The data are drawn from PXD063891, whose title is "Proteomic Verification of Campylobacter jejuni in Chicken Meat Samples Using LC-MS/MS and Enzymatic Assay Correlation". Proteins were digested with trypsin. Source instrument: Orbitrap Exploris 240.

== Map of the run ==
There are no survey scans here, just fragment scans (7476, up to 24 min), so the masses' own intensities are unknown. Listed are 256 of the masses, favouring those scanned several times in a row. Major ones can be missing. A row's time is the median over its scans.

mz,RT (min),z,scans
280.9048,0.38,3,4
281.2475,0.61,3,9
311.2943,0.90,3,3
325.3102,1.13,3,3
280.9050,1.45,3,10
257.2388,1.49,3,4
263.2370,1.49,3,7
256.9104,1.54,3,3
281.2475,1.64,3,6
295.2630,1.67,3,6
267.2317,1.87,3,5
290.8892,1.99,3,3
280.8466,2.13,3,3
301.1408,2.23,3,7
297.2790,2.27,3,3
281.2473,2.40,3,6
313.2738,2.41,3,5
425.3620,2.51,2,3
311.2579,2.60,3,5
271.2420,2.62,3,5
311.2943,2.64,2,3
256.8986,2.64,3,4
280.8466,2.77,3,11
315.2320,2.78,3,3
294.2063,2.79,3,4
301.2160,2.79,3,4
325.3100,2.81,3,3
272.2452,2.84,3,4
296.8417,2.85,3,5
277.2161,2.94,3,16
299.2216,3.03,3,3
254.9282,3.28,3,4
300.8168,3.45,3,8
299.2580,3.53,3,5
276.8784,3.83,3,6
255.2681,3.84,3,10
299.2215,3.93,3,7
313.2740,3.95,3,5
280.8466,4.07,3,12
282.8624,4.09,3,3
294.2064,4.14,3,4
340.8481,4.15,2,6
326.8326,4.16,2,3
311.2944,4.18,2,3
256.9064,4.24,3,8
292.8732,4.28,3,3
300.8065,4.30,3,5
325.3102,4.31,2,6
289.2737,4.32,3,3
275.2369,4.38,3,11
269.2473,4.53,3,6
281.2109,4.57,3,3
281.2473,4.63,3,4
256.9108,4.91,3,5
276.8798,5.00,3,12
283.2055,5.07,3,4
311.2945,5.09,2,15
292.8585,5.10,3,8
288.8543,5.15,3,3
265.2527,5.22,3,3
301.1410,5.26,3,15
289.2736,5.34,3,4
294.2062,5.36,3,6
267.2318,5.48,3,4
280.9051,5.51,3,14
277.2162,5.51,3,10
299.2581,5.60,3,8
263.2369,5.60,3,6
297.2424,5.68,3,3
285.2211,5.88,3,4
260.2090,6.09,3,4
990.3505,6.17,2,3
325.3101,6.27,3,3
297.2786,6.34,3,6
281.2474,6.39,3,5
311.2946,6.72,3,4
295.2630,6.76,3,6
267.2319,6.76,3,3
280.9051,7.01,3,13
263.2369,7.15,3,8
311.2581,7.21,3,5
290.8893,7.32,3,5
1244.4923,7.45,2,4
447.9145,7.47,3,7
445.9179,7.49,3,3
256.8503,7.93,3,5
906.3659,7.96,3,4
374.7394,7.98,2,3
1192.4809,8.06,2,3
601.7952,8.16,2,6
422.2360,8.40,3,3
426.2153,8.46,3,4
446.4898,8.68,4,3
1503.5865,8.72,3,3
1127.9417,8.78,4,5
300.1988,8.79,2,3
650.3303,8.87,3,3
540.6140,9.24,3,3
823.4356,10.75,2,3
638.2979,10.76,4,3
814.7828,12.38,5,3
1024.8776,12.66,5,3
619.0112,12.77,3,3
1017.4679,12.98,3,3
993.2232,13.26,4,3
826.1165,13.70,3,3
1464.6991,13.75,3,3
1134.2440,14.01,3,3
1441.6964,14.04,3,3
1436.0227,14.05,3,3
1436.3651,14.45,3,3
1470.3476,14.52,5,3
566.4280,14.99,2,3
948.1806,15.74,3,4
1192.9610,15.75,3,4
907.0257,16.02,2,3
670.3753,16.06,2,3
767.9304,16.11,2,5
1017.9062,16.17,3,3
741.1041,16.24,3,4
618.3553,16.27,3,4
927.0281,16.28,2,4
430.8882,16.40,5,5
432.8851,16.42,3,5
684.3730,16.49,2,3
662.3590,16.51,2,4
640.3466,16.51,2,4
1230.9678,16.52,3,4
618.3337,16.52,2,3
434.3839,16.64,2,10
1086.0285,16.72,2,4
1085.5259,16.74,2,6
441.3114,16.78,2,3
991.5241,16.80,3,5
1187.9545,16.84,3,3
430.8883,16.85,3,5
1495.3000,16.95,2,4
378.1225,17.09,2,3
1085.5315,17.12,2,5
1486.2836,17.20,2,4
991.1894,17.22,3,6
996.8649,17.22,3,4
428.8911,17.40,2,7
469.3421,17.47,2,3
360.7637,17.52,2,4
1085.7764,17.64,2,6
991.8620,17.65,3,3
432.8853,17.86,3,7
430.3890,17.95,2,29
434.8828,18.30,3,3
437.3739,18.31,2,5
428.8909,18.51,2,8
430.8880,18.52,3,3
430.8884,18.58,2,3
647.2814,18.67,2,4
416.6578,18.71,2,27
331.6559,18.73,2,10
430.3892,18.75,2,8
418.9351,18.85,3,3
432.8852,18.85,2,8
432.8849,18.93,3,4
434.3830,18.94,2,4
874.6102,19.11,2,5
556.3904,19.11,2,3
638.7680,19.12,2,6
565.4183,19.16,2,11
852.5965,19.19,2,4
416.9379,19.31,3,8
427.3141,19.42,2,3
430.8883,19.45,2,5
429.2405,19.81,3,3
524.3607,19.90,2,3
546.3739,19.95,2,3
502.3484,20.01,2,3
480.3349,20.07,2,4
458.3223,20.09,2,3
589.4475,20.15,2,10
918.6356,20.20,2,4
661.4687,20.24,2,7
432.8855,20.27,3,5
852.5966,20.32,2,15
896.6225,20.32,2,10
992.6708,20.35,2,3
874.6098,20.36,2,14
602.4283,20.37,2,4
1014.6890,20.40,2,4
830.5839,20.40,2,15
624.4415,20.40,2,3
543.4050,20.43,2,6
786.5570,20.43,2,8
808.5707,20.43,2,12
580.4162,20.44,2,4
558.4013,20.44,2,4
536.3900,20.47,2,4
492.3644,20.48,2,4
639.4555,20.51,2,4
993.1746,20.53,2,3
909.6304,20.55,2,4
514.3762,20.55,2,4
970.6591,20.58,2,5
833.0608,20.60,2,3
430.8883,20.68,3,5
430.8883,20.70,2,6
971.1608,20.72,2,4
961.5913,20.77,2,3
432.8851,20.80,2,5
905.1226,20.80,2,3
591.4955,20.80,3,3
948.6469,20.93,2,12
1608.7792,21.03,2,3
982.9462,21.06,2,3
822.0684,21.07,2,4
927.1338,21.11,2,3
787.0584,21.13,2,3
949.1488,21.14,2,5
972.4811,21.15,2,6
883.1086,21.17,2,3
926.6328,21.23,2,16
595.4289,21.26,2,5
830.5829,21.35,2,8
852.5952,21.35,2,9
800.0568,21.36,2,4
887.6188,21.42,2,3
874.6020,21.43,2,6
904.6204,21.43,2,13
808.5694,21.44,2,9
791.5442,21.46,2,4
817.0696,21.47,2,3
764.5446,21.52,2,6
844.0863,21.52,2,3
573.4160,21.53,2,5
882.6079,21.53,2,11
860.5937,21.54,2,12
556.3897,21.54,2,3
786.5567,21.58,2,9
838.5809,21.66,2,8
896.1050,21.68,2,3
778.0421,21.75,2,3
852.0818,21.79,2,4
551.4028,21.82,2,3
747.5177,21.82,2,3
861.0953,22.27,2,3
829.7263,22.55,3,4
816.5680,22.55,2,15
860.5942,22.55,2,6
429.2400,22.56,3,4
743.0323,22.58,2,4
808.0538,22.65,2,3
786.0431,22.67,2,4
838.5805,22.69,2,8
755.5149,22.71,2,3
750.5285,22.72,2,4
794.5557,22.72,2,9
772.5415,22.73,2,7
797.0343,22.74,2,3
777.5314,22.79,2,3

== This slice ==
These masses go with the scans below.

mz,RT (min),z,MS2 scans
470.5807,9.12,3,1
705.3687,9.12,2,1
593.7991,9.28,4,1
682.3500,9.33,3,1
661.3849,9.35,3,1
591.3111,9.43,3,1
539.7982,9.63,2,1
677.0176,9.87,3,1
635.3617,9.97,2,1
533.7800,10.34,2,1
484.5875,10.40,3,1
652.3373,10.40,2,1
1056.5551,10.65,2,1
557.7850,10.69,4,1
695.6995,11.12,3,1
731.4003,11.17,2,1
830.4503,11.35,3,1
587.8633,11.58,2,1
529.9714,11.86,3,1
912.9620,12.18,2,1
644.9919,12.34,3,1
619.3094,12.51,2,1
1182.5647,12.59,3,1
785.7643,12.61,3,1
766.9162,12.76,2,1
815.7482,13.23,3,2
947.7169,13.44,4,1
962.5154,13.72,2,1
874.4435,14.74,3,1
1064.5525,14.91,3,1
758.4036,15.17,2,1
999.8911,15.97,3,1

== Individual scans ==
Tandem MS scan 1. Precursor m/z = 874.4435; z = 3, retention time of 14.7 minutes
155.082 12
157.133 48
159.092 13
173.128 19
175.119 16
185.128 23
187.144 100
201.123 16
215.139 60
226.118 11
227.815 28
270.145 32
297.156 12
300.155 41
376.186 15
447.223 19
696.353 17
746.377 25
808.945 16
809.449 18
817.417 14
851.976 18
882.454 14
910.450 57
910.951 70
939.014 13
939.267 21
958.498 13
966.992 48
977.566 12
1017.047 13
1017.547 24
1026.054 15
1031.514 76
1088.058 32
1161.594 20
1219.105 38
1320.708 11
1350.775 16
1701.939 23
Annotation:
* 175.119 = y1
* 746.377 = y7
* 696.353 = y12^2+
* 817.417 = y14^2+
* 910.450 = y16^2+
* 966.992 = y17^2+
* 1031.514 = y18^2+
* 1088.058 = y19^2+
* 1161.594 = y20^2+
* 1219.105 = y21^2+
* 185.128 = b2
* 300.155 = b3
* 447.223 = b4
* 157.133 = a2
* 173.128 = internal-LS-CO
* 201.123 = internal-LS
* 376.186 = internal-IDF
* 910.951 = y16^2+ 13C
Shortlist:
  AIDFLELGELENRFIDELSGGQR (0.90)

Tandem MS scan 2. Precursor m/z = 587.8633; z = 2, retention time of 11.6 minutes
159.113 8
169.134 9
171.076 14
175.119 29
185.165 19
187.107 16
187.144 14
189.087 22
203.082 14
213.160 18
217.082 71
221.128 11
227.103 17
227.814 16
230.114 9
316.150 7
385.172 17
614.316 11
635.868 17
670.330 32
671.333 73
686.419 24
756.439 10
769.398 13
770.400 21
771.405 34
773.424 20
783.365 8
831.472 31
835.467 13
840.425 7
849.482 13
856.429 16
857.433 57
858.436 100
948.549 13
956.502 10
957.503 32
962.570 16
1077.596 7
Annotation:
* 175.119 = y1
* 686.419 = y6
* 849.482 = y7
* 962.570 = y8
* 213.160 = b2
* 831.472 = y7-H2O
* 185.165 = a2
Shortlist:
  LVIYPVTTLR (0.90)
Likely co-fragmented peptide: TDVSVGSFFGR (2+, m/z 586.29): b2 217.082, b3 316.150, y6 670.330, y7 769.398, y8 856.429

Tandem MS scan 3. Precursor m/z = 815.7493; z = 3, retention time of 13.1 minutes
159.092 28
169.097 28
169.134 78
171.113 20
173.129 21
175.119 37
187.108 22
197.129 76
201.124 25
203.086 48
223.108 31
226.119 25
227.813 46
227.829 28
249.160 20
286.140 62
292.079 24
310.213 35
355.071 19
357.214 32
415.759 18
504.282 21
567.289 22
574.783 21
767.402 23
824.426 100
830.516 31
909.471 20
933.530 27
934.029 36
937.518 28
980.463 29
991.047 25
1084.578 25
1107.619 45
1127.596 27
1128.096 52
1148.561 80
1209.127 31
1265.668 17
Annotation:
* 175.119 = y1
* 980.463 = y8
* 1148.561 = y10
* 574.783 = y10^2+
* 909.471 = b9
Shortlist:
  VGLEDPQIGFAGIPAYEDVVEAR (0.60)

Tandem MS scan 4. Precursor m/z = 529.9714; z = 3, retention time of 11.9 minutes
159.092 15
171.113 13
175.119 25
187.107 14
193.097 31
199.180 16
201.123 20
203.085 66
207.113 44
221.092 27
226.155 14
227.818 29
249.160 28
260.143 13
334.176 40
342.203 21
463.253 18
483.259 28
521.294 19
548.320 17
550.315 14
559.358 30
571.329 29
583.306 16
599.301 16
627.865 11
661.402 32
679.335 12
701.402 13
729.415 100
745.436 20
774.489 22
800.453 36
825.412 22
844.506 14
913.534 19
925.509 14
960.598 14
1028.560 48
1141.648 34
Annotation:
* 729.415 = y6
* 800.453 = y7
* 913.534 = y8
* 1028.560 = y9
* 1141.648 = y10
* 571.329 = y10^2+
* 627.865 = y11^2+
* 171.113 = b2
* 334.176 = b3
* 342.203 = internal-LLD
* 583.306 = internal-PKDLE
Shortlist:
  LGYLLDLAPKDLEK (0.70)
  LGYLLDIAPKDLEK (0.30)

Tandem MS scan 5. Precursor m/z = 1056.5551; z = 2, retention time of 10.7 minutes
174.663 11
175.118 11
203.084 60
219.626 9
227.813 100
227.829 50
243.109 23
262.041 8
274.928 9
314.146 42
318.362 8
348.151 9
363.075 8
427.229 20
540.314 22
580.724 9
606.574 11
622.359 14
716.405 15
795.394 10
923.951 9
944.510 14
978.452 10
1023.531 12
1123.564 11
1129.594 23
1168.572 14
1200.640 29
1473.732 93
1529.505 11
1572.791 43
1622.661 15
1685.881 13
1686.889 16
Annotation:
* 175.118 = y1
* 716.405 = y7
* 944.510 = y9
* 1129.594 = y11
* 1200.640 = y12
* 1473.732 = y15
* 1572.791 = y16
* 1685.881 = y17
* 243.109 = b2
* 314.146 = b3
* 427.229 = b4
* 540.314 = b5
* 622.359 = b6-NH3
* 1686.889 = y17 13C
Shortlist:
  NQALLVGSEAGQVEQGAAITR (0.99)

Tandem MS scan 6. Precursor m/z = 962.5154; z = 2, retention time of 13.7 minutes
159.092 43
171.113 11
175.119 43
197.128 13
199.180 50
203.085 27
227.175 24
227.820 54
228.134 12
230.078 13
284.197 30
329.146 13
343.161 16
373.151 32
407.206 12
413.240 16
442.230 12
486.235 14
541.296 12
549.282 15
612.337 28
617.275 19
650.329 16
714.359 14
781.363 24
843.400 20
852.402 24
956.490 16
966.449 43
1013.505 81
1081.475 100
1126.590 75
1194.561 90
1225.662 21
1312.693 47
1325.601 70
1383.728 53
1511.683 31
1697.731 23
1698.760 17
Annotation:
* 175.119 = y1
* 714.359 = y6
* 843.400 = y7
* 956.490 = y8
* 1013.505 = y9
* 1126.590 = y10
* 1225.662 = y11
* 1312.693 = y12
* 1383.728 = y13
* 541.296 = b5
* 612.337 = b6
* 549.282 = y5-H2O
* 284.197 = internal-IGI
* 329.146 = internal-VDN
* 343.161 = internal-DNL
* 413.240 = internal-IGIE
* 442.230 = internal-VDNL
Shortlist:
  VVDNLASVIGIEFYAASR (0.99)

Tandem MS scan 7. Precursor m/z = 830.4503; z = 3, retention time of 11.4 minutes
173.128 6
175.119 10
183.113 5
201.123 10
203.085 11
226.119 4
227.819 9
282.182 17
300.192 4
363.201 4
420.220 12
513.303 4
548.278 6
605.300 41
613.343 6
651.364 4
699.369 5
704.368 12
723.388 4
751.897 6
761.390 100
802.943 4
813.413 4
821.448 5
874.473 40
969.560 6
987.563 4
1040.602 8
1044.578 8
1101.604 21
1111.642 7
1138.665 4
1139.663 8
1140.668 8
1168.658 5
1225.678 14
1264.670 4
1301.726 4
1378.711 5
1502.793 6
Annotation:
* 175.119 = y1
* 363.201 = y3
* 420.220 = y4
* 548.278 = y5
* 605.300 = y6
* 704.368 = y7
* 761.390 = y8
* 874.473 = y9
* 987.563 = y10
* 1044.578 = y11
* 1101.604 = y12
* 1264.670 = y13
* 1378.711 = y15
* 201.123 = b2
* 300.192 = b3
* 969.560 = b9
* 1040.602 = b10
* 1111.642 = b11
* 1168.658 = b12
* 1225.678 = b13
* 613.343 = b13^2+
* 723.388 = b15^2+
* 1502.793 = b16
* 751.897 = b16^2+
* 183.113 = b2-H2O
* 282.182 = b3-H2O
* 173.128 = a2
* 1140.668 = a12
Shortlist:
  VTVLGEKELAAGGYGGLIGVGQGSTR (0.99)

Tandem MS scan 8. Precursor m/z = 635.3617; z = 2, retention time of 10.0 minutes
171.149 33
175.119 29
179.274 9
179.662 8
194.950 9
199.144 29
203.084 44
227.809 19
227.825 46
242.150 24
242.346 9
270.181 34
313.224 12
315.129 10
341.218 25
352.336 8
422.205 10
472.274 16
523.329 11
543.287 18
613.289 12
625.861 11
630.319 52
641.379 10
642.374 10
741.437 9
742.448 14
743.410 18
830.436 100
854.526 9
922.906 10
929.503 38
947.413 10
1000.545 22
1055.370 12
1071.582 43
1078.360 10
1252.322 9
Annotation:
* 175.119 = y1
* 543.287 = y5
* 630.319 = y6
* 743.410 = y7
* 830.436 = y8
* 929.503 = y9
* 1000.545 = y10
* 1071.582 = y11
* 199.144 = b2
* 270.181 = b3
* 341.218 = b4
* 613.289 = y6-NH3
* 171.149 = a2
* 313.224 = a4
* 242.150 = internal-VAA
Shortlist:
  VVAAVSISGPVDR (0.99)

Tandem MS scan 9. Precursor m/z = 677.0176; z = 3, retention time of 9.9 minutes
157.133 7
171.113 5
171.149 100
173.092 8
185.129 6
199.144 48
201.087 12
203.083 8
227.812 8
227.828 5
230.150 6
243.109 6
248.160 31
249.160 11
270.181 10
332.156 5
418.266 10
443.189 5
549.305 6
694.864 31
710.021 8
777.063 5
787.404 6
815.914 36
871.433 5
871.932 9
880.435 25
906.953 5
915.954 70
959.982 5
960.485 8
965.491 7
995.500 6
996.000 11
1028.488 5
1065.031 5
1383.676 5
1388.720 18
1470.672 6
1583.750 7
Annotation:
* 248.160 = y2
* 418.266 = y4
* 549.305 = y5
* 1388.720 = y13
* 694.864 = y13^2+
* 787.404 = y15^2+
* 815.914 = y16^2+
* 880.435 = y17^2+
* 915.954 = y18^2+
* 965.491 = y19^2+
* 199.144 = b2
* 270.181 = b3
* 230.150 = y2-H2O
* 871.433 = y17-H2O^2+
* 906.953 = y18-H2O^2+
* 171.149 = a2
* 171.113 = internal-VA
* 173.092 = internal-AE-CO
* 201.087 = internal-AE
* 243.109 = internal-GGQ
* 871.932 = y17-H2O^2+ 13C
Shortlist:
  VVAEGGQPASARDELMGITK (0.90)

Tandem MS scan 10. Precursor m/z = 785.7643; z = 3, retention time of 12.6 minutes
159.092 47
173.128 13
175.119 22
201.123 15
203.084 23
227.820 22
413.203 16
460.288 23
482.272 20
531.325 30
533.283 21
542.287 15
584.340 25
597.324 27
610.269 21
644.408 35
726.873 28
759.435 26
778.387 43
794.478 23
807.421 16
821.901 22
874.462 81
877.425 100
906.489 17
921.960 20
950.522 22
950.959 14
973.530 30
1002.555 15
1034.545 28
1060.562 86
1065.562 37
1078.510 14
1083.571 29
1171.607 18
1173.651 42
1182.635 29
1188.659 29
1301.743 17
Annotation:
* 175.119 = y1
* 460.288 = y4
* 531.325 = y5
* 644.408 = y6
* 759.435 = y7
* 874.462 = y8
* 973.530 = y9
* 1060.562 = y10
* 1173.651 = y11
* 584.340 = b6
* 794.478 = b8
* 1083.571 = b11
* 542.287 = b11^2+
* 1182.635 = b12
* 1034.545 = b21^2+
* 1065.562 = b11-H2O
* 533.283 = b11-H2O^2+
* 173.128 = internal-LS-CO
* 201.123 = internal-LS
* 413.203 = internal-PLSD
Shortlist:
  KLGVDAPLSDSVLSVDDIAATIR (0.99)
Likely co-fragmented peptide: RLPDSGLRSPNMQWDFWSLSPESAHQVAYLMGPR (5+, m/z 786.59): b4 482.272, y7 807.421, y8 906.489, y10 1171.607

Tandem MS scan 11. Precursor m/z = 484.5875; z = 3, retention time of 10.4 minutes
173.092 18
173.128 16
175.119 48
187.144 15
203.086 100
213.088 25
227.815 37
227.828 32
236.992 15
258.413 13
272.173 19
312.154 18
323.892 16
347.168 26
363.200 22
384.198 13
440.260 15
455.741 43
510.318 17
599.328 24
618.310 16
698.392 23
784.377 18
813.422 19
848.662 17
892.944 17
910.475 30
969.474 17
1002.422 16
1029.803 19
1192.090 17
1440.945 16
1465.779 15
Annotation:
* 175.119 = y1
* 363.200 = y3
* 599.328 = y5
* 698.392 = y6
* 813.422 = y7
* 910.475 = y8
* 455.741 = y8^2+
* 173.092 = a2
* 312.154 = internal-PDV
Shortlist:
  EADLIPDVVHTSR (0.99)

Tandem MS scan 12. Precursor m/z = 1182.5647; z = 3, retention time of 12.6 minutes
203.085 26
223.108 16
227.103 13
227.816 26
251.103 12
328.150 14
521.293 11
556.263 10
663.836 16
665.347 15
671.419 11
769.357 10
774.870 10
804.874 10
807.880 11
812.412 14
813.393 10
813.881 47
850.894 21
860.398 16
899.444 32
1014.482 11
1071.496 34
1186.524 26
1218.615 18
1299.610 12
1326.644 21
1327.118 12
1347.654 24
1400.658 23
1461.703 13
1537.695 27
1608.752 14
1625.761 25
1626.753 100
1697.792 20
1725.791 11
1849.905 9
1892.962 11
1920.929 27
Annotation:
* 521.293 = y5
* 665.347 = y7
* 812.412 = y8
* 899.444 = y9
* 1625.761 = y16
* 813.393 = y16^2+
* 251.103 = b2
* 1218.615 = b10
* 1347.654 = b11
* 1461.703 = b12
* 774.870 = b13^2+
* 1849.905 = b16
* 1920.929 = b17
* 1608.752 = y16-NH3
* 804.874 = y16-NH3^2+
* 860.398 = b15-NH3^2+
* 223.108 = a2
* 328.150 = internal-PET
* 556.263 = internal-PETLD
Shortlist:
  SYLNDQLRDLENSTSLAPETLDGNSFGSSSSKL (0.90)

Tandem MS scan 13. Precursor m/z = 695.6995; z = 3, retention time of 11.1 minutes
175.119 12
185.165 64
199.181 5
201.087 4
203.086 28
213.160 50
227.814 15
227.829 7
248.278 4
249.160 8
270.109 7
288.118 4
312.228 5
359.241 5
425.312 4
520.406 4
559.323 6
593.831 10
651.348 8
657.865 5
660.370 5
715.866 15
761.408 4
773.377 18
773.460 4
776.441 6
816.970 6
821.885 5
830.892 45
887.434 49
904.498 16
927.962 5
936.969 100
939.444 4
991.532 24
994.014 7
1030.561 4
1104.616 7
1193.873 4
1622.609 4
Annotation:
* 175.119 = y1
* 359.241 = y3
* 559.323 = y5
* 660.370 = y6
* 773.460 = y7
* 1030.561 = y10
* 593.831 = y11^2+
* 651.348 = y12^2+
* 715.866 = y13^2+
* 773.377 = y14^2+
* 830.892 = y15^2+
* 887.434 = y16^2+
* 936.969 = y17^2+
* 213.160 = b2
* 312.228 = b3
* 425.312 = b4
* 821.885 = y15-H2O^2+
* 927.962 = y17-H2O^2+
* 185.165 = a2
* 201.087 = internal-AE
Shortlist:
  VIVIDDEDRAGELTAEALR (0.99)

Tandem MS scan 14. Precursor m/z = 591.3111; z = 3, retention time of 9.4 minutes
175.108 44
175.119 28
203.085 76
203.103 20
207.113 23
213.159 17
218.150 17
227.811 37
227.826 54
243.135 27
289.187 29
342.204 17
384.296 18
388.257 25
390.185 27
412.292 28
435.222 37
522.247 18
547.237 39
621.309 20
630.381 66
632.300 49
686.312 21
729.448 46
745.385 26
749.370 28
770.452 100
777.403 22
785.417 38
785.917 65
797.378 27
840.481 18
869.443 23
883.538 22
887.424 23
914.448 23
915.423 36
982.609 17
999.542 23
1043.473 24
Annotation:
* 218.150 = y2
* 289.187 = y3
* 388.257 = y4
* 630.381 = y6
* 729.448 = y7
* 785.417 = y15^2+
* 203.103 = b2
* 915.423 = b9
* 1043.473 = b10
* 522.247 = b10^2+
* 840.481 = y8-NH3
* 175.108 = a2
* 887.424 = a9
* 342.204 = internal-VIE
* 785.917 = y15^2+ 13C
Shortlist:
  TTDDRTPGAQVIEVAAK (0.90)

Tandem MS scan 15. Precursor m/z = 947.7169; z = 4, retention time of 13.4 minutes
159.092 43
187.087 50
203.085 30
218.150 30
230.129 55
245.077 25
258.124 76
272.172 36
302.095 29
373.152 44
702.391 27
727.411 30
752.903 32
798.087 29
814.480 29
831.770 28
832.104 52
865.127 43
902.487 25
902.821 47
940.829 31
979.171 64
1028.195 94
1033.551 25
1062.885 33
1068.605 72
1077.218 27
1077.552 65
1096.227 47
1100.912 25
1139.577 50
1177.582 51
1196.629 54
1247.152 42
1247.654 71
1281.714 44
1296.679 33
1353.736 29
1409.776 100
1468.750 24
Annotation:
* 218.150 = y2
* 752.903 = y14^2+
* 1196.629 = y22^2+
* 798.087 = y22^3+
* 1247.152 = y23^2+
* 831.770 = y23^3+
* 1296.679 = y24^2+
* 902.487 = y25^3+
* 940.829 = y26^3+
* 979.171 = y27^3+
* 1028.195 = y28^3+
* 1077.218 = y29^3+
* 1096.227 = y30^3+
* 1177.582 = y32^3+
* 258.124 = b2
* 373.152 = b3
* 230.129 = a2
* 245.077 = internal-DE
* 159.092 = imm W
* 832.104 = y23^3+ 13C
* 902.821 = y25^3+ 13C
* 1077.552 = y29^3+ 13C
* 1247.654 = y23^2+ 13C
Shortlist:
  AWDEGFFDDLVTPYLGVSRDTNLRADSSLESLAK (0.90)
Likely co-fragmented peptide: MALGLGANVEVIDINIPR (2+, m/z 948.02): b2 203.085, y2 272.172, y6 727.411, y9 1068.605, y11 1281.714, y13 1409.776

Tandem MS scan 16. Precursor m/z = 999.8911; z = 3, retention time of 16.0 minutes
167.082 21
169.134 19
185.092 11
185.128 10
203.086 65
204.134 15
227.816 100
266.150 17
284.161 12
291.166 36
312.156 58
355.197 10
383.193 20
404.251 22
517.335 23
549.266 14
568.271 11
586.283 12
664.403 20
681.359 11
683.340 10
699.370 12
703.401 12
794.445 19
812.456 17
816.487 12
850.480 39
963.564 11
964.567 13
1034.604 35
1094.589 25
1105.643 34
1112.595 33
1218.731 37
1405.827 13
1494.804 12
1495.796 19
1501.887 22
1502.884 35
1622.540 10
Annotation:
* 204.134 = y2
* 291.166 = y3
* 404.251 = y4
* 517.335 = y5
* 664.403 = y6
* 850.480 = y7
* 963.564 = y8
* 1034.604 = y9
* 1105.643 = y10
* 1218.731 = y11
* 1501.887 = y14
* 586.283 = b7
* 699.370 = b8
* 812.456 = b9
* 1112.595 = b13
* 568.271 = b7-H2O
* 681.359 = b8-H2O
* 794.445 = b9-H2O
* 1094.589 = b13-H2O
* 167.082 = internal-PS-H2O
* 185.092 = internal-PS
* 185.128 = internal-IA
* 266.150 = internal-PSV-H2O
* 284.161 = internal-PSV
* 312.156 = internal-PVD
* 355.197 = internal-APSV
* 383.193 = internal-PVDA
* 964.567 = y8 13C
* 1502.884 = y14 13C
Shortlist:
  GATAN[Deamidated]GILLGSGVPVDAPSVIAALWFLLSGK via the M+2 peak (0.90)

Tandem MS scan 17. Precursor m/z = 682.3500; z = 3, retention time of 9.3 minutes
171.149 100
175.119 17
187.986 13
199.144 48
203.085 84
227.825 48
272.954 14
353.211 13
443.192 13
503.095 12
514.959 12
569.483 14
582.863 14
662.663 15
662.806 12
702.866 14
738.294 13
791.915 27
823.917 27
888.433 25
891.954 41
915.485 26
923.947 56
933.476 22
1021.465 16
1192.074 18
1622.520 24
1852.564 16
Against scan 9, this peptide measures about 16.00 Da heavier. The peaks in common include scan 9's b2. Moved by the same mass, divided by the ion's charge: scan 9's y13^2+ to 702.866, y16^2+ to 823.917, y17^2+ to 888.433, y18^2+ to 923.947.
Annotation:
* 702.866 = y13^2+
* 823.917 = y16^2+
* 888.433 = y17^2+
* 923.947 = y18^2+
* 199.144 = b2
* 791.915 = y16-CH4SO^2+
* 891.954 = y18-CH4SO^2+
* 171.149 = a2
Shortlist:
  VVAEGGQPASARDELM[Oxidation]GITK (0.60)

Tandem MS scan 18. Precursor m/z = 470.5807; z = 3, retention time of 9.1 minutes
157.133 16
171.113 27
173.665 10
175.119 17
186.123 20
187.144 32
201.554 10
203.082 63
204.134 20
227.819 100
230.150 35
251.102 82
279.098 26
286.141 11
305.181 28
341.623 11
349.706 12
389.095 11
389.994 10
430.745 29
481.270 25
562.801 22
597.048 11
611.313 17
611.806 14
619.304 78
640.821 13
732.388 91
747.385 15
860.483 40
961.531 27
Annotation:
* 204.134 = y2
* 305.181 = y3
* 619.304 = y6
* 732.388 = y7
* 860.483 = y8
* 430.745 = y8^2+
* 961.531 = y9
* 481.270 = y9^2+
* 562.801 = y10^2+
* 171.113 = b2
* 286.141 = b3
* 186.123 = y2-H2O
* 611.313 = y11-H2O^2+
* 611.806 = y11-NH3^2+
* 230.150 = internal-TK
* 251.102 = internal-DY-CO
* 279.098 = internal-DY
Shortlist:
  GIDYTKLGEQTGK (0.99)

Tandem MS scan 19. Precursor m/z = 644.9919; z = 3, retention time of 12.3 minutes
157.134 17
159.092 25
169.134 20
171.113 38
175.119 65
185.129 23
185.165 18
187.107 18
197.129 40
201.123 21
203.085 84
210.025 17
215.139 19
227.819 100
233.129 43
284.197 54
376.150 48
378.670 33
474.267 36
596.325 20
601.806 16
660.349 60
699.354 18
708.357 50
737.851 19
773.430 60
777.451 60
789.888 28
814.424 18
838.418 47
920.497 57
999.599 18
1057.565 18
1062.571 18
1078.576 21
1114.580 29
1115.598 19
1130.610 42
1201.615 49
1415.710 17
Annotation:
* 175.119 = y1
* 474.267 = y4
* 660.349 = y5
* 773.430 = y6
* 920.497 = y7
* 1057.565 = y8
* 1114.580 = y9
* 1201.615 = y10
* 1415.710 = y12
* 708.357 = y12^2+
* 789.888 = y13^2+
* 838.418 = y14^2+
* 699.354 = y12-H2O^2+
* 376.150 = internal-PYD
* 159.092 = imm W
Shortlist:
  SGLPYDVSGHFLWIGER (0.99)

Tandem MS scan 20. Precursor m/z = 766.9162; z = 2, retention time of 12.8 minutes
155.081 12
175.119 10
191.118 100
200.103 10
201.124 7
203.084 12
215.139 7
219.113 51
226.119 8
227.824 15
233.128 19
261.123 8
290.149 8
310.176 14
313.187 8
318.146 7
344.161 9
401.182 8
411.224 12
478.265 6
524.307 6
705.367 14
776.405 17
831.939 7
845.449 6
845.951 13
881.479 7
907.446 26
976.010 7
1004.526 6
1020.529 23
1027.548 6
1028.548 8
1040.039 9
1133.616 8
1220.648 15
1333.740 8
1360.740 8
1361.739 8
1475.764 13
Annotation:
* 175.119 = y1
* 705.367 = y6
* 776.405 = y7
* 907.446 = y8
* 1020.529 = y9
* 1220.648 = y11
* 1333.740 = y12
* 200.103 = b2
* 313.187 = b3
Shortlist:
  QALSLLMAGFTQPR (0.99)

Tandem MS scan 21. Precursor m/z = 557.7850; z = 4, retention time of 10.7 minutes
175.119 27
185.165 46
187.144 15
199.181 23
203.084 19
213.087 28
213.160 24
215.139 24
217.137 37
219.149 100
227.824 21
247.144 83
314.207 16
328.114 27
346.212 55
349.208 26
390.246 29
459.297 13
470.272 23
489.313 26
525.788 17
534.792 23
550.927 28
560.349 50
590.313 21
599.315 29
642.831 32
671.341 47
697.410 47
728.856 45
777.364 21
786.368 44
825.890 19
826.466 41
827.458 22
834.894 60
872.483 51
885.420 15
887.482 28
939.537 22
Annotation:
* 175.119 = y1
* 390.246 = y3
* 489.313 = y4
* 697.410 = y6
* 349.208 = y6^2+
* 939.537 = y8
* 470.272 = y8^2+
* 534.792 = y9^2+
* 599.315 = y10^2+
* 642.831 = y11^2+
* 671.341 = y12^2+
* 728.856 = y13^2+
* 786.368 = y14^2+
* 885.420 = y16^2+
* 247.144 = b2
* 346.212 = b3
* 459.297 = b4
* 560.349 = b5
* 834.894 = b15^2+
* 525.788 = y9-H2O^2+
* 590.313 = y10-H2O^2+
* 777.364 = y14-H2O^2+
* 825.890 = b15-H2O^2+
* 219.149 = a2
* 185.165 = internal-VI-CO
* 187.144 = internal-IT-CO
* 213.087 = internal-PD
* 213.160 = internal-VI
* 215.139 = internal-IT
* 314.207 = internal-VIT
* 328.114 = internal-PDD
Shortlist:
  FVVITPDDGSEEIEHAVSKR (0.99)

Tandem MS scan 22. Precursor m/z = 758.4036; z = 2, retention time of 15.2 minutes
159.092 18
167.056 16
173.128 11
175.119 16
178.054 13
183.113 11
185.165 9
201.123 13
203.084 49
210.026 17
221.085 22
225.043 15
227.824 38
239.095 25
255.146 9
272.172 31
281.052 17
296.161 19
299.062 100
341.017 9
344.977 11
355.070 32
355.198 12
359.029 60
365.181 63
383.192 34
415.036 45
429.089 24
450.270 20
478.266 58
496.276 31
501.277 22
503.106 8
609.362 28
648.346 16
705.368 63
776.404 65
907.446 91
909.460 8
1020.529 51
Compared with scan 20, this peptide measures about 17.03 Da lighter. The peaks in common include that scan's y1, y6, y7, y8 and y9. Moved by the same mass: that scan's b3 to 296.161.
Annotation:
* 175.119 = y1
* 272.172 = y2
* 501.277 = y4
* 648.346 = y5
* 705.368 = y6
* 776.404 = y7
* 907.446 = y8
* 1020.529 = y9
* 296.161 = b3
* 383.192 = b4
* 496.276 = b5
* 609.362 = b6
* 255.146 = y2-NH3
* 365.181 = b4-H2O
* 478.266 = b5-H2O
* 355.198 = a4
* 173.128 = internal-LS-CO
* 183.113 = internal-LS-H2O
* 201.123 = internal-LS
* 203.084 = internal-MA
Shortlist:
  [Gln->pyro-Glu]-QALSLLMAGFTQPR (0.99)

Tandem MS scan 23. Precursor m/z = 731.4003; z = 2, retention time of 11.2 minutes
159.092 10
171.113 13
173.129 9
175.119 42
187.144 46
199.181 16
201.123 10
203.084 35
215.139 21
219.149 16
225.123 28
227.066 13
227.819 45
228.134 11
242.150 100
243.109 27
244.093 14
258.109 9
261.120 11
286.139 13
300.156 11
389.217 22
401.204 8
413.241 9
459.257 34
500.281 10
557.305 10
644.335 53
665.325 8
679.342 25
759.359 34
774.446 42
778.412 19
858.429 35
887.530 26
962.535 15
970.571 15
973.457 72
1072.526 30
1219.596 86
Annotation:
* 459.257 = y5
* 679.342 = y7
* 778.412 = y8
* 962.535 = y10
* 215.139 = b2
* 401.204 = b4
* 187.144 = a2
Shortlist:
  TIADVALVGYPSAGK (0.90)

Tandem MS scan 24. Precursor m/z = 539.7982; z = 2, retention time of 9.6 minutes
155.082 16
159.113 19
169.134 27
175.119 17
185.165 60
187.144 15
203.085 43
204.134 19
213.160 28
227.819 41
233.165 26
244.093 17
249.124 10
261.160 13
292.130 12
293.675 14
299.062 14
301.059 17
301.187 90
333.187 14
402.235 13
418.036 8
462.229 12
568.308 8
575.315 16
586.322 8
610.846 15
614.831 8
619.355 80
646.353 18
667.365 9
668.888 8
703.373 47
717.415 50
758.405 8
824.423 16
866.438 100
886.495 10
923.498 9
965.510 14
Annotation:
* 175.119 = y1
* 333.187 = y3
* 462.229 = y4
* 575.315 = y5
* 646.353 = y6
* 703.373 = y7
* 866.438 = y8
* 965.510 = y9
* 213.160 = b2
* 185.165 = a2
* 292.130 = internal-YGA
Shortlist:
  IVYGALEGTR (0.99)

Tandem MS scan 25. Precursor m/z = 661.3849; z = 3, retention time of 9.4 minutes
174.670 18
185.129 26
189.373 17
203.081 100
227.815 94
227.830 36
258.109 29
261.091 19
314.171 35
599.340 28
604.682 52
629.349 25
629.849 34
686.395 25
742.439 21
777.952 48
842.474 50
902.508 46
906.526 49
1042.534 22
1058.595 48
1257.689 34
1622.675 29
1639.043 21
Annotation: -
Shortlist: none found

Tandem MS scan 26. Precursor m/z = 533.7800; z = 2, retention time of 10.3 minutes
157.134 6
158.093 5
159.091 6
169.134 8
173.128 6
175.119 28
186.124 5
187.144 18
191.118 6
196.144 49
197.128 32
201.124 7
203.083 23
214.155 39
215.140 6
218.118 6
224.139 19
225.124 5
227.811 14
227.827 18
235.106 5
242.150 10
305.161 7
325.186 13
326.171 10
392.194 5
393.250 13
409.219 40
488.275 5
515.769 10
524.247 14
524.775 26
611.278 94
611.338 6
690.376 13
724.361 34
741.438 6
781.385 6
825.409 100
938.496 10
Annotation:
* 175.119 = y1
* 409.219 = y3
* 524.247 = y4
* 611.278 = y5
* 724.361 = y6
* 825.409 = y7
* 938.496 = y8
* 242.150 = b2
* 158.093 = y1-NH3
* 305.161 = y2-NH3
* 392.194 = y3-NH3
* 224.139 = b2-H2O
* 225.124 = b2-NH3
* 325.186 = b3-H2O
* 326.171 = b3-NH3
* 214.155 = a2
* 524.775 = precursor-H2O^2+
* 173.128 = internal-IS-CO
* 187.144 = internal-LT-CO
* 197.128 = internal-LT-H2O
* 201.124 = internal-IS
* 215.140 = internal-LT
* 235.106 = internal-SF
Shortlist:
  QLTISDSFR (0.99)

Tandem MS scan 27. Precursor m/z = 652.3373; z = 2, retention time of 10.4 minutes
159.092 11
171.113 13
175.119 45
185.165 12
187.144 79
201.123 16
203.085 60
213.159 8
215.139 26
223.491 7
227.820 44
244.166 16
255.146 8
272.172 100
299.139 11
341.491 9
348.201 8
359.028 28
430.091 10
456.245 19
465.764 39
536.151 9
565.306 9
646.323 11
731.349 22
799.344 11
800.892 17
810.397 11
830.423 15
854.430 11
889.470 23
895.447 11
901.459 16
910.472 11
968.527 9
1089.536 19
Annotation:
* 175.119 = y1
* 272.172 = y2
* 731.349 = y6
* 830.423 = y7
* 901.459 = y8
* 1089.536 = y10
* 215.139 = b2
* 255.146 = y2-NH3
* 456.245 = b5-H2O
* 187.144 = a2
* 171.113 = internal-AV
* 201.123 = internal-LS
* 159.092 = imm W
Shortlist:
  TLSTAVWTGDPR (0.99)

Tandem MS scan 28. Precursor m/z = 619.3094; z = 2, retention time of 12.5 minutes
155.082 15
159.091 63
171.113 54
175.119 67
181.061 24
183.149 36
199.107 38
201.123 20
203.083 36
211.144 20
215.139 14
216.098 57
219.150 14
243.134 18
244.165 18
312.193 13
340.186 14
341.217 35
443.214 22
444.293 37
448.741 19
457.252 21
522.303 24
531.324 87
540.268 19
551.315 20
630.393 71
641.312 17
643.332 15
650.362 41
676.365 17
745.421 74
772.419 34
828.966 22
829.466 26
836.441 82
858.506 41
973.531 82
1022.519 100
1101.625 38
Annotation:
* 175.119 = y1
* 522.303 = y4
* 650.362 = y5
* 836.441 = y6
* 1022.519 = y7
* 216.098 = b2
* 159.091 = imm W
Shortlist:
  SQWWQTFVR (0.99)

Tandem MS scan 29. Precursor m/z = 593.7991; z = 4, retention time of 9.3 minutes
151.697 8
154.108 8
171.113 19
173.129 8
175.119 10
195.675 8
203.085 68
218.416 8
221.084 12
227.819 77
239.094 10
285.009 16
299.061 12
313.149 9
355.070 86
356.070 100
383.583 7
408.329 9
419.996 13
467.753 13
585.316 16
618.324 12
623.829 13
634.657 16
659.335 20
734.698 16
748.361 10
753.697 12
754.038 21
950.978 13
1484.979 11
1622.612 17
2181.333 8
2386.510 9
Annotation:
* 659.335 = y7
* 467.753 = y9^2+
* 623.829 = y13^2+
* 950.978 = y19^2+
* 734.698 = y22^3+
* 753.697 = y23^3+
* 171.113 = b2
* 754.038 = y23^3+ 13C
Shortlist:
  LGDSVTTDHISPAGSFKADTPAGK (0.90)

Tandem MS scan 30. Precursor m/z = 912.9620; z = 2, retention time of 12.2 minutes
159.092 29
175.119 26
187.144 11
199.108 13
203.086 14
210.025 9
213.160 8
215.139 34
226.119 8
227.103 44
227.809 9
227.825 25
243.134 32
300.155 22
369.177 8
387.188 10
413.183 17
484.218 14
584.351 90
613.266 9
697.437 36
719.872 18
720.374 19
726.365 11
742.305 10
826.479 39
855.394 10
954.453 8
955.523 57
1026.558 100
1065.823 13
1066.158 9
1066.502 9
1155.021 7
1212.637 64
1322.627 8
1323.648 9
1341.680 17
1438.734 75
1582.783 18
Annotation:
* 175.119 = y1
* 584.351 = y5
* 697.437 = y6
* 826.479 = y7
* 955.523 = y8
* 1026.558 = y9
* 1212.637 = y10
* 1341.680 = y11
* 1438.734 = y12
* 719.872 = y12^2+
* 1582.783 = y14
* 243.134 = b2
* 300.155 = b3
* 387.188 = b4
* 369.177 = b4-H2O
* 215.139 = a2
* 199.108 = internal-PE-CO
* 226.119 = internal-PQ
* 227.103 = internal-PE
* 413.183 = internal-PEW
* 484.218 = internal-PEWA
* 613.266 = internal-PEWAE
* 742.305 = internal-PEWAEE
* 159.092 = imm W
* 720.374 = y12^2+ 13C
Shortlist:
  IEGSPEWAEELPQLAR (0.99)

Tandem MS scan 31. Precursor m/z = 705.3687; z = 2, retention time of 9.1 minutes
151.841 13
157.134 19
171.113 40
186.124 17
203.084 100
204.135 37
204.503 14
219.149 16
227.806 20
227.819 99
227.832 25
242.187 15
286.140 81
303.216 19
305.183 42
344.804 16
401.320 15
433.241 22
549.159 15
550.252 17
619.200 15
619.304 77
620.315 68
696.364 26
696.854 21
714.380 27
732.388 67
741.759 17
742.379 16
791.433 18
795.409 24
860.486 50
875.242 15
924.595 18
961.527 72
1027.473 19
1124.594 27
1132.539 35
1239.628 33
The same neutral mass as scan 18, at another charge and at about the same time. The peaks in common include scan 18's b2, b3, y2, y3, y6, y7, y8 and y9.
Annotation:
* 204.135 = y2
* 305.183 = y3
* 433.241 = y4
* 619.304 = y6
* 732.388 = y7
* 860.486 = y8
* 961.527 = y9
* 1124.594 = y10
* 1239.628 = y11
* 620.315 = y11^2+
* 171.113 = b2
* 286.140 = b3
* 550.252 = b5
* 791.433 = b7
* 186.124 = y2-H2O
* 714.380 = y7-H2O
* 696.364 = precursor-H2O^2+
* 696.854 = precursor-NH3^2+
* 242.187 = internal-KL
Shortlist:
  GIDYTKLGEQTGK (0.99)

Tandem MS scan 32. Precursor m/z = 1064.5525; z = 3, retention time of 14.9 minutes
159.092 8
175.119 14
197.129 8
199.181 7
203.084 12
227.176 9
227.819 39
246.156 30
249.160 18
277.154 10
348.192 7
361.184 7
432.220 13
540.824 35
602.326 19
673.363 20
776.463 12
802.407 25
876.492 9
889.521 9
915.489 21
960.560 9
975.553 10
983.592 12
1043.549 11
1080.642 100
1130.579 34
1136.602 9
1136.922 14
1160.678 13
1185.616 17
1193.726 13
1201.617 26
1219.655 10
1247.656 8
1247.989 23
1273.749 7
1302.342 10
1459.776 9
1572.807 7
Annotation:
* 175.119 = y1
* 246.156 = y2
* 361.184 = y3
* 432.220 = y4
* 602.326 = y6
* 673.363 = y7
* 802.407 = y8
* 915.489 = y9
* 1043.549 = y10
* 1130.579 = y11
* 1201.617 = y12
* 227.176 = b2
* 975.553 = b9
* 199.181 = a2
Shortlist:
  LIVSTYQAVSGSGLSGVEELASQLEAGIADAR (0.90)

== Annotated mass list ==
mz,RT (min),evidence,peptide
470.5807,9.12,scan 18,GIDYTKLGEQTGK
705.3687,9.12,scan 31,GIDYTKLGEQTGK
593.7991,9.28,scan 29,LGDSVTTDHISPAGSFKADTPAGK
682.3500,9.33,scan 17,VVAEGGQPASARDELM[Oxidation]GITK (uncertain)
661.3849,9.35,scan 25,unknown
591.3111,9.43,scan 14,TTDDRTPGAQVIEVAAK
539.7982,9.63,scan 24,IVYGALEGTR
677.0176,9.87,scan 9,VVAEGGQPASARDELMGITK
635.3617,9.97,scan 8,VVAAVSISGPVDR
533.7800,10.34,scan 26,QLTISDSFR
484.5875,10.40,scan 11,EADLIPDVVHTSR
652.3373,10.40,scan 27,TLSTAVWTGDPR
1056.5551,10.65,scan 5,NQALLVGSEAGQVEQGAAITR
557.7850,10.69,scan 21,FVVITPDDGSEEIEHAVSKR
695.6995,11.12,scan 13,VIVIDDEDRAGELTAEALR
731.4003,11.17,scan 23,TIADVALVGYPSAGK
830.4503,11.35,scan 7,VTVLGEKELAAGGYGGLIGVGQGSTR
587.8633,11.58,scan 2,LVIYPVTTLR
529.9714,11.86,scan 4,LGYLLDLAPKDLEK (I or L uncertain)
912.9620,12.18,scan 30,IEGSPEWAEELPQLAR
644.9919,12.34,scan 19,SGLPYDVSGHFLWIGER
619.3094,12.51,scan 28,SQWWQTFVR
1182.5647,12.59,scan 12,SYLNDQLRDLENSTSLAPETLDGNSFGSSSSKL
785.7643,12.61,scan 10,KLGVDAPLSDSVLSVDDIAATIR
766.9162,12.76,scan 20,QALSLLMAGFTQPR
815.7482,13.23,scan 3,VGLEDPQIGFAGIPAYEDVVEAR (uncertain)
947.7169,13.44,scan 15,AWDEGFFDDLVTPYLGVSRDTNLRADSSLESLAK
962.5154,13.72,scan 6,VVDNLASVIGIEFYAASR
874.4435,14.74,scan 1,AIDFLELGELENRFIDELSGGQR
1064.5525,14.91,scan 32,LIVSTYQAVSGSGLSGVEELASQLEAGIADAR
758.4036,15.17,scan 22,[Gln->pyro-Glu]-QALSLLMAGFTQPR
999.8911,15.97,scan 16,GATAN[Deamidated]GILLGSGVPVDAPSVIAALWFLLSGK via the M+2 peak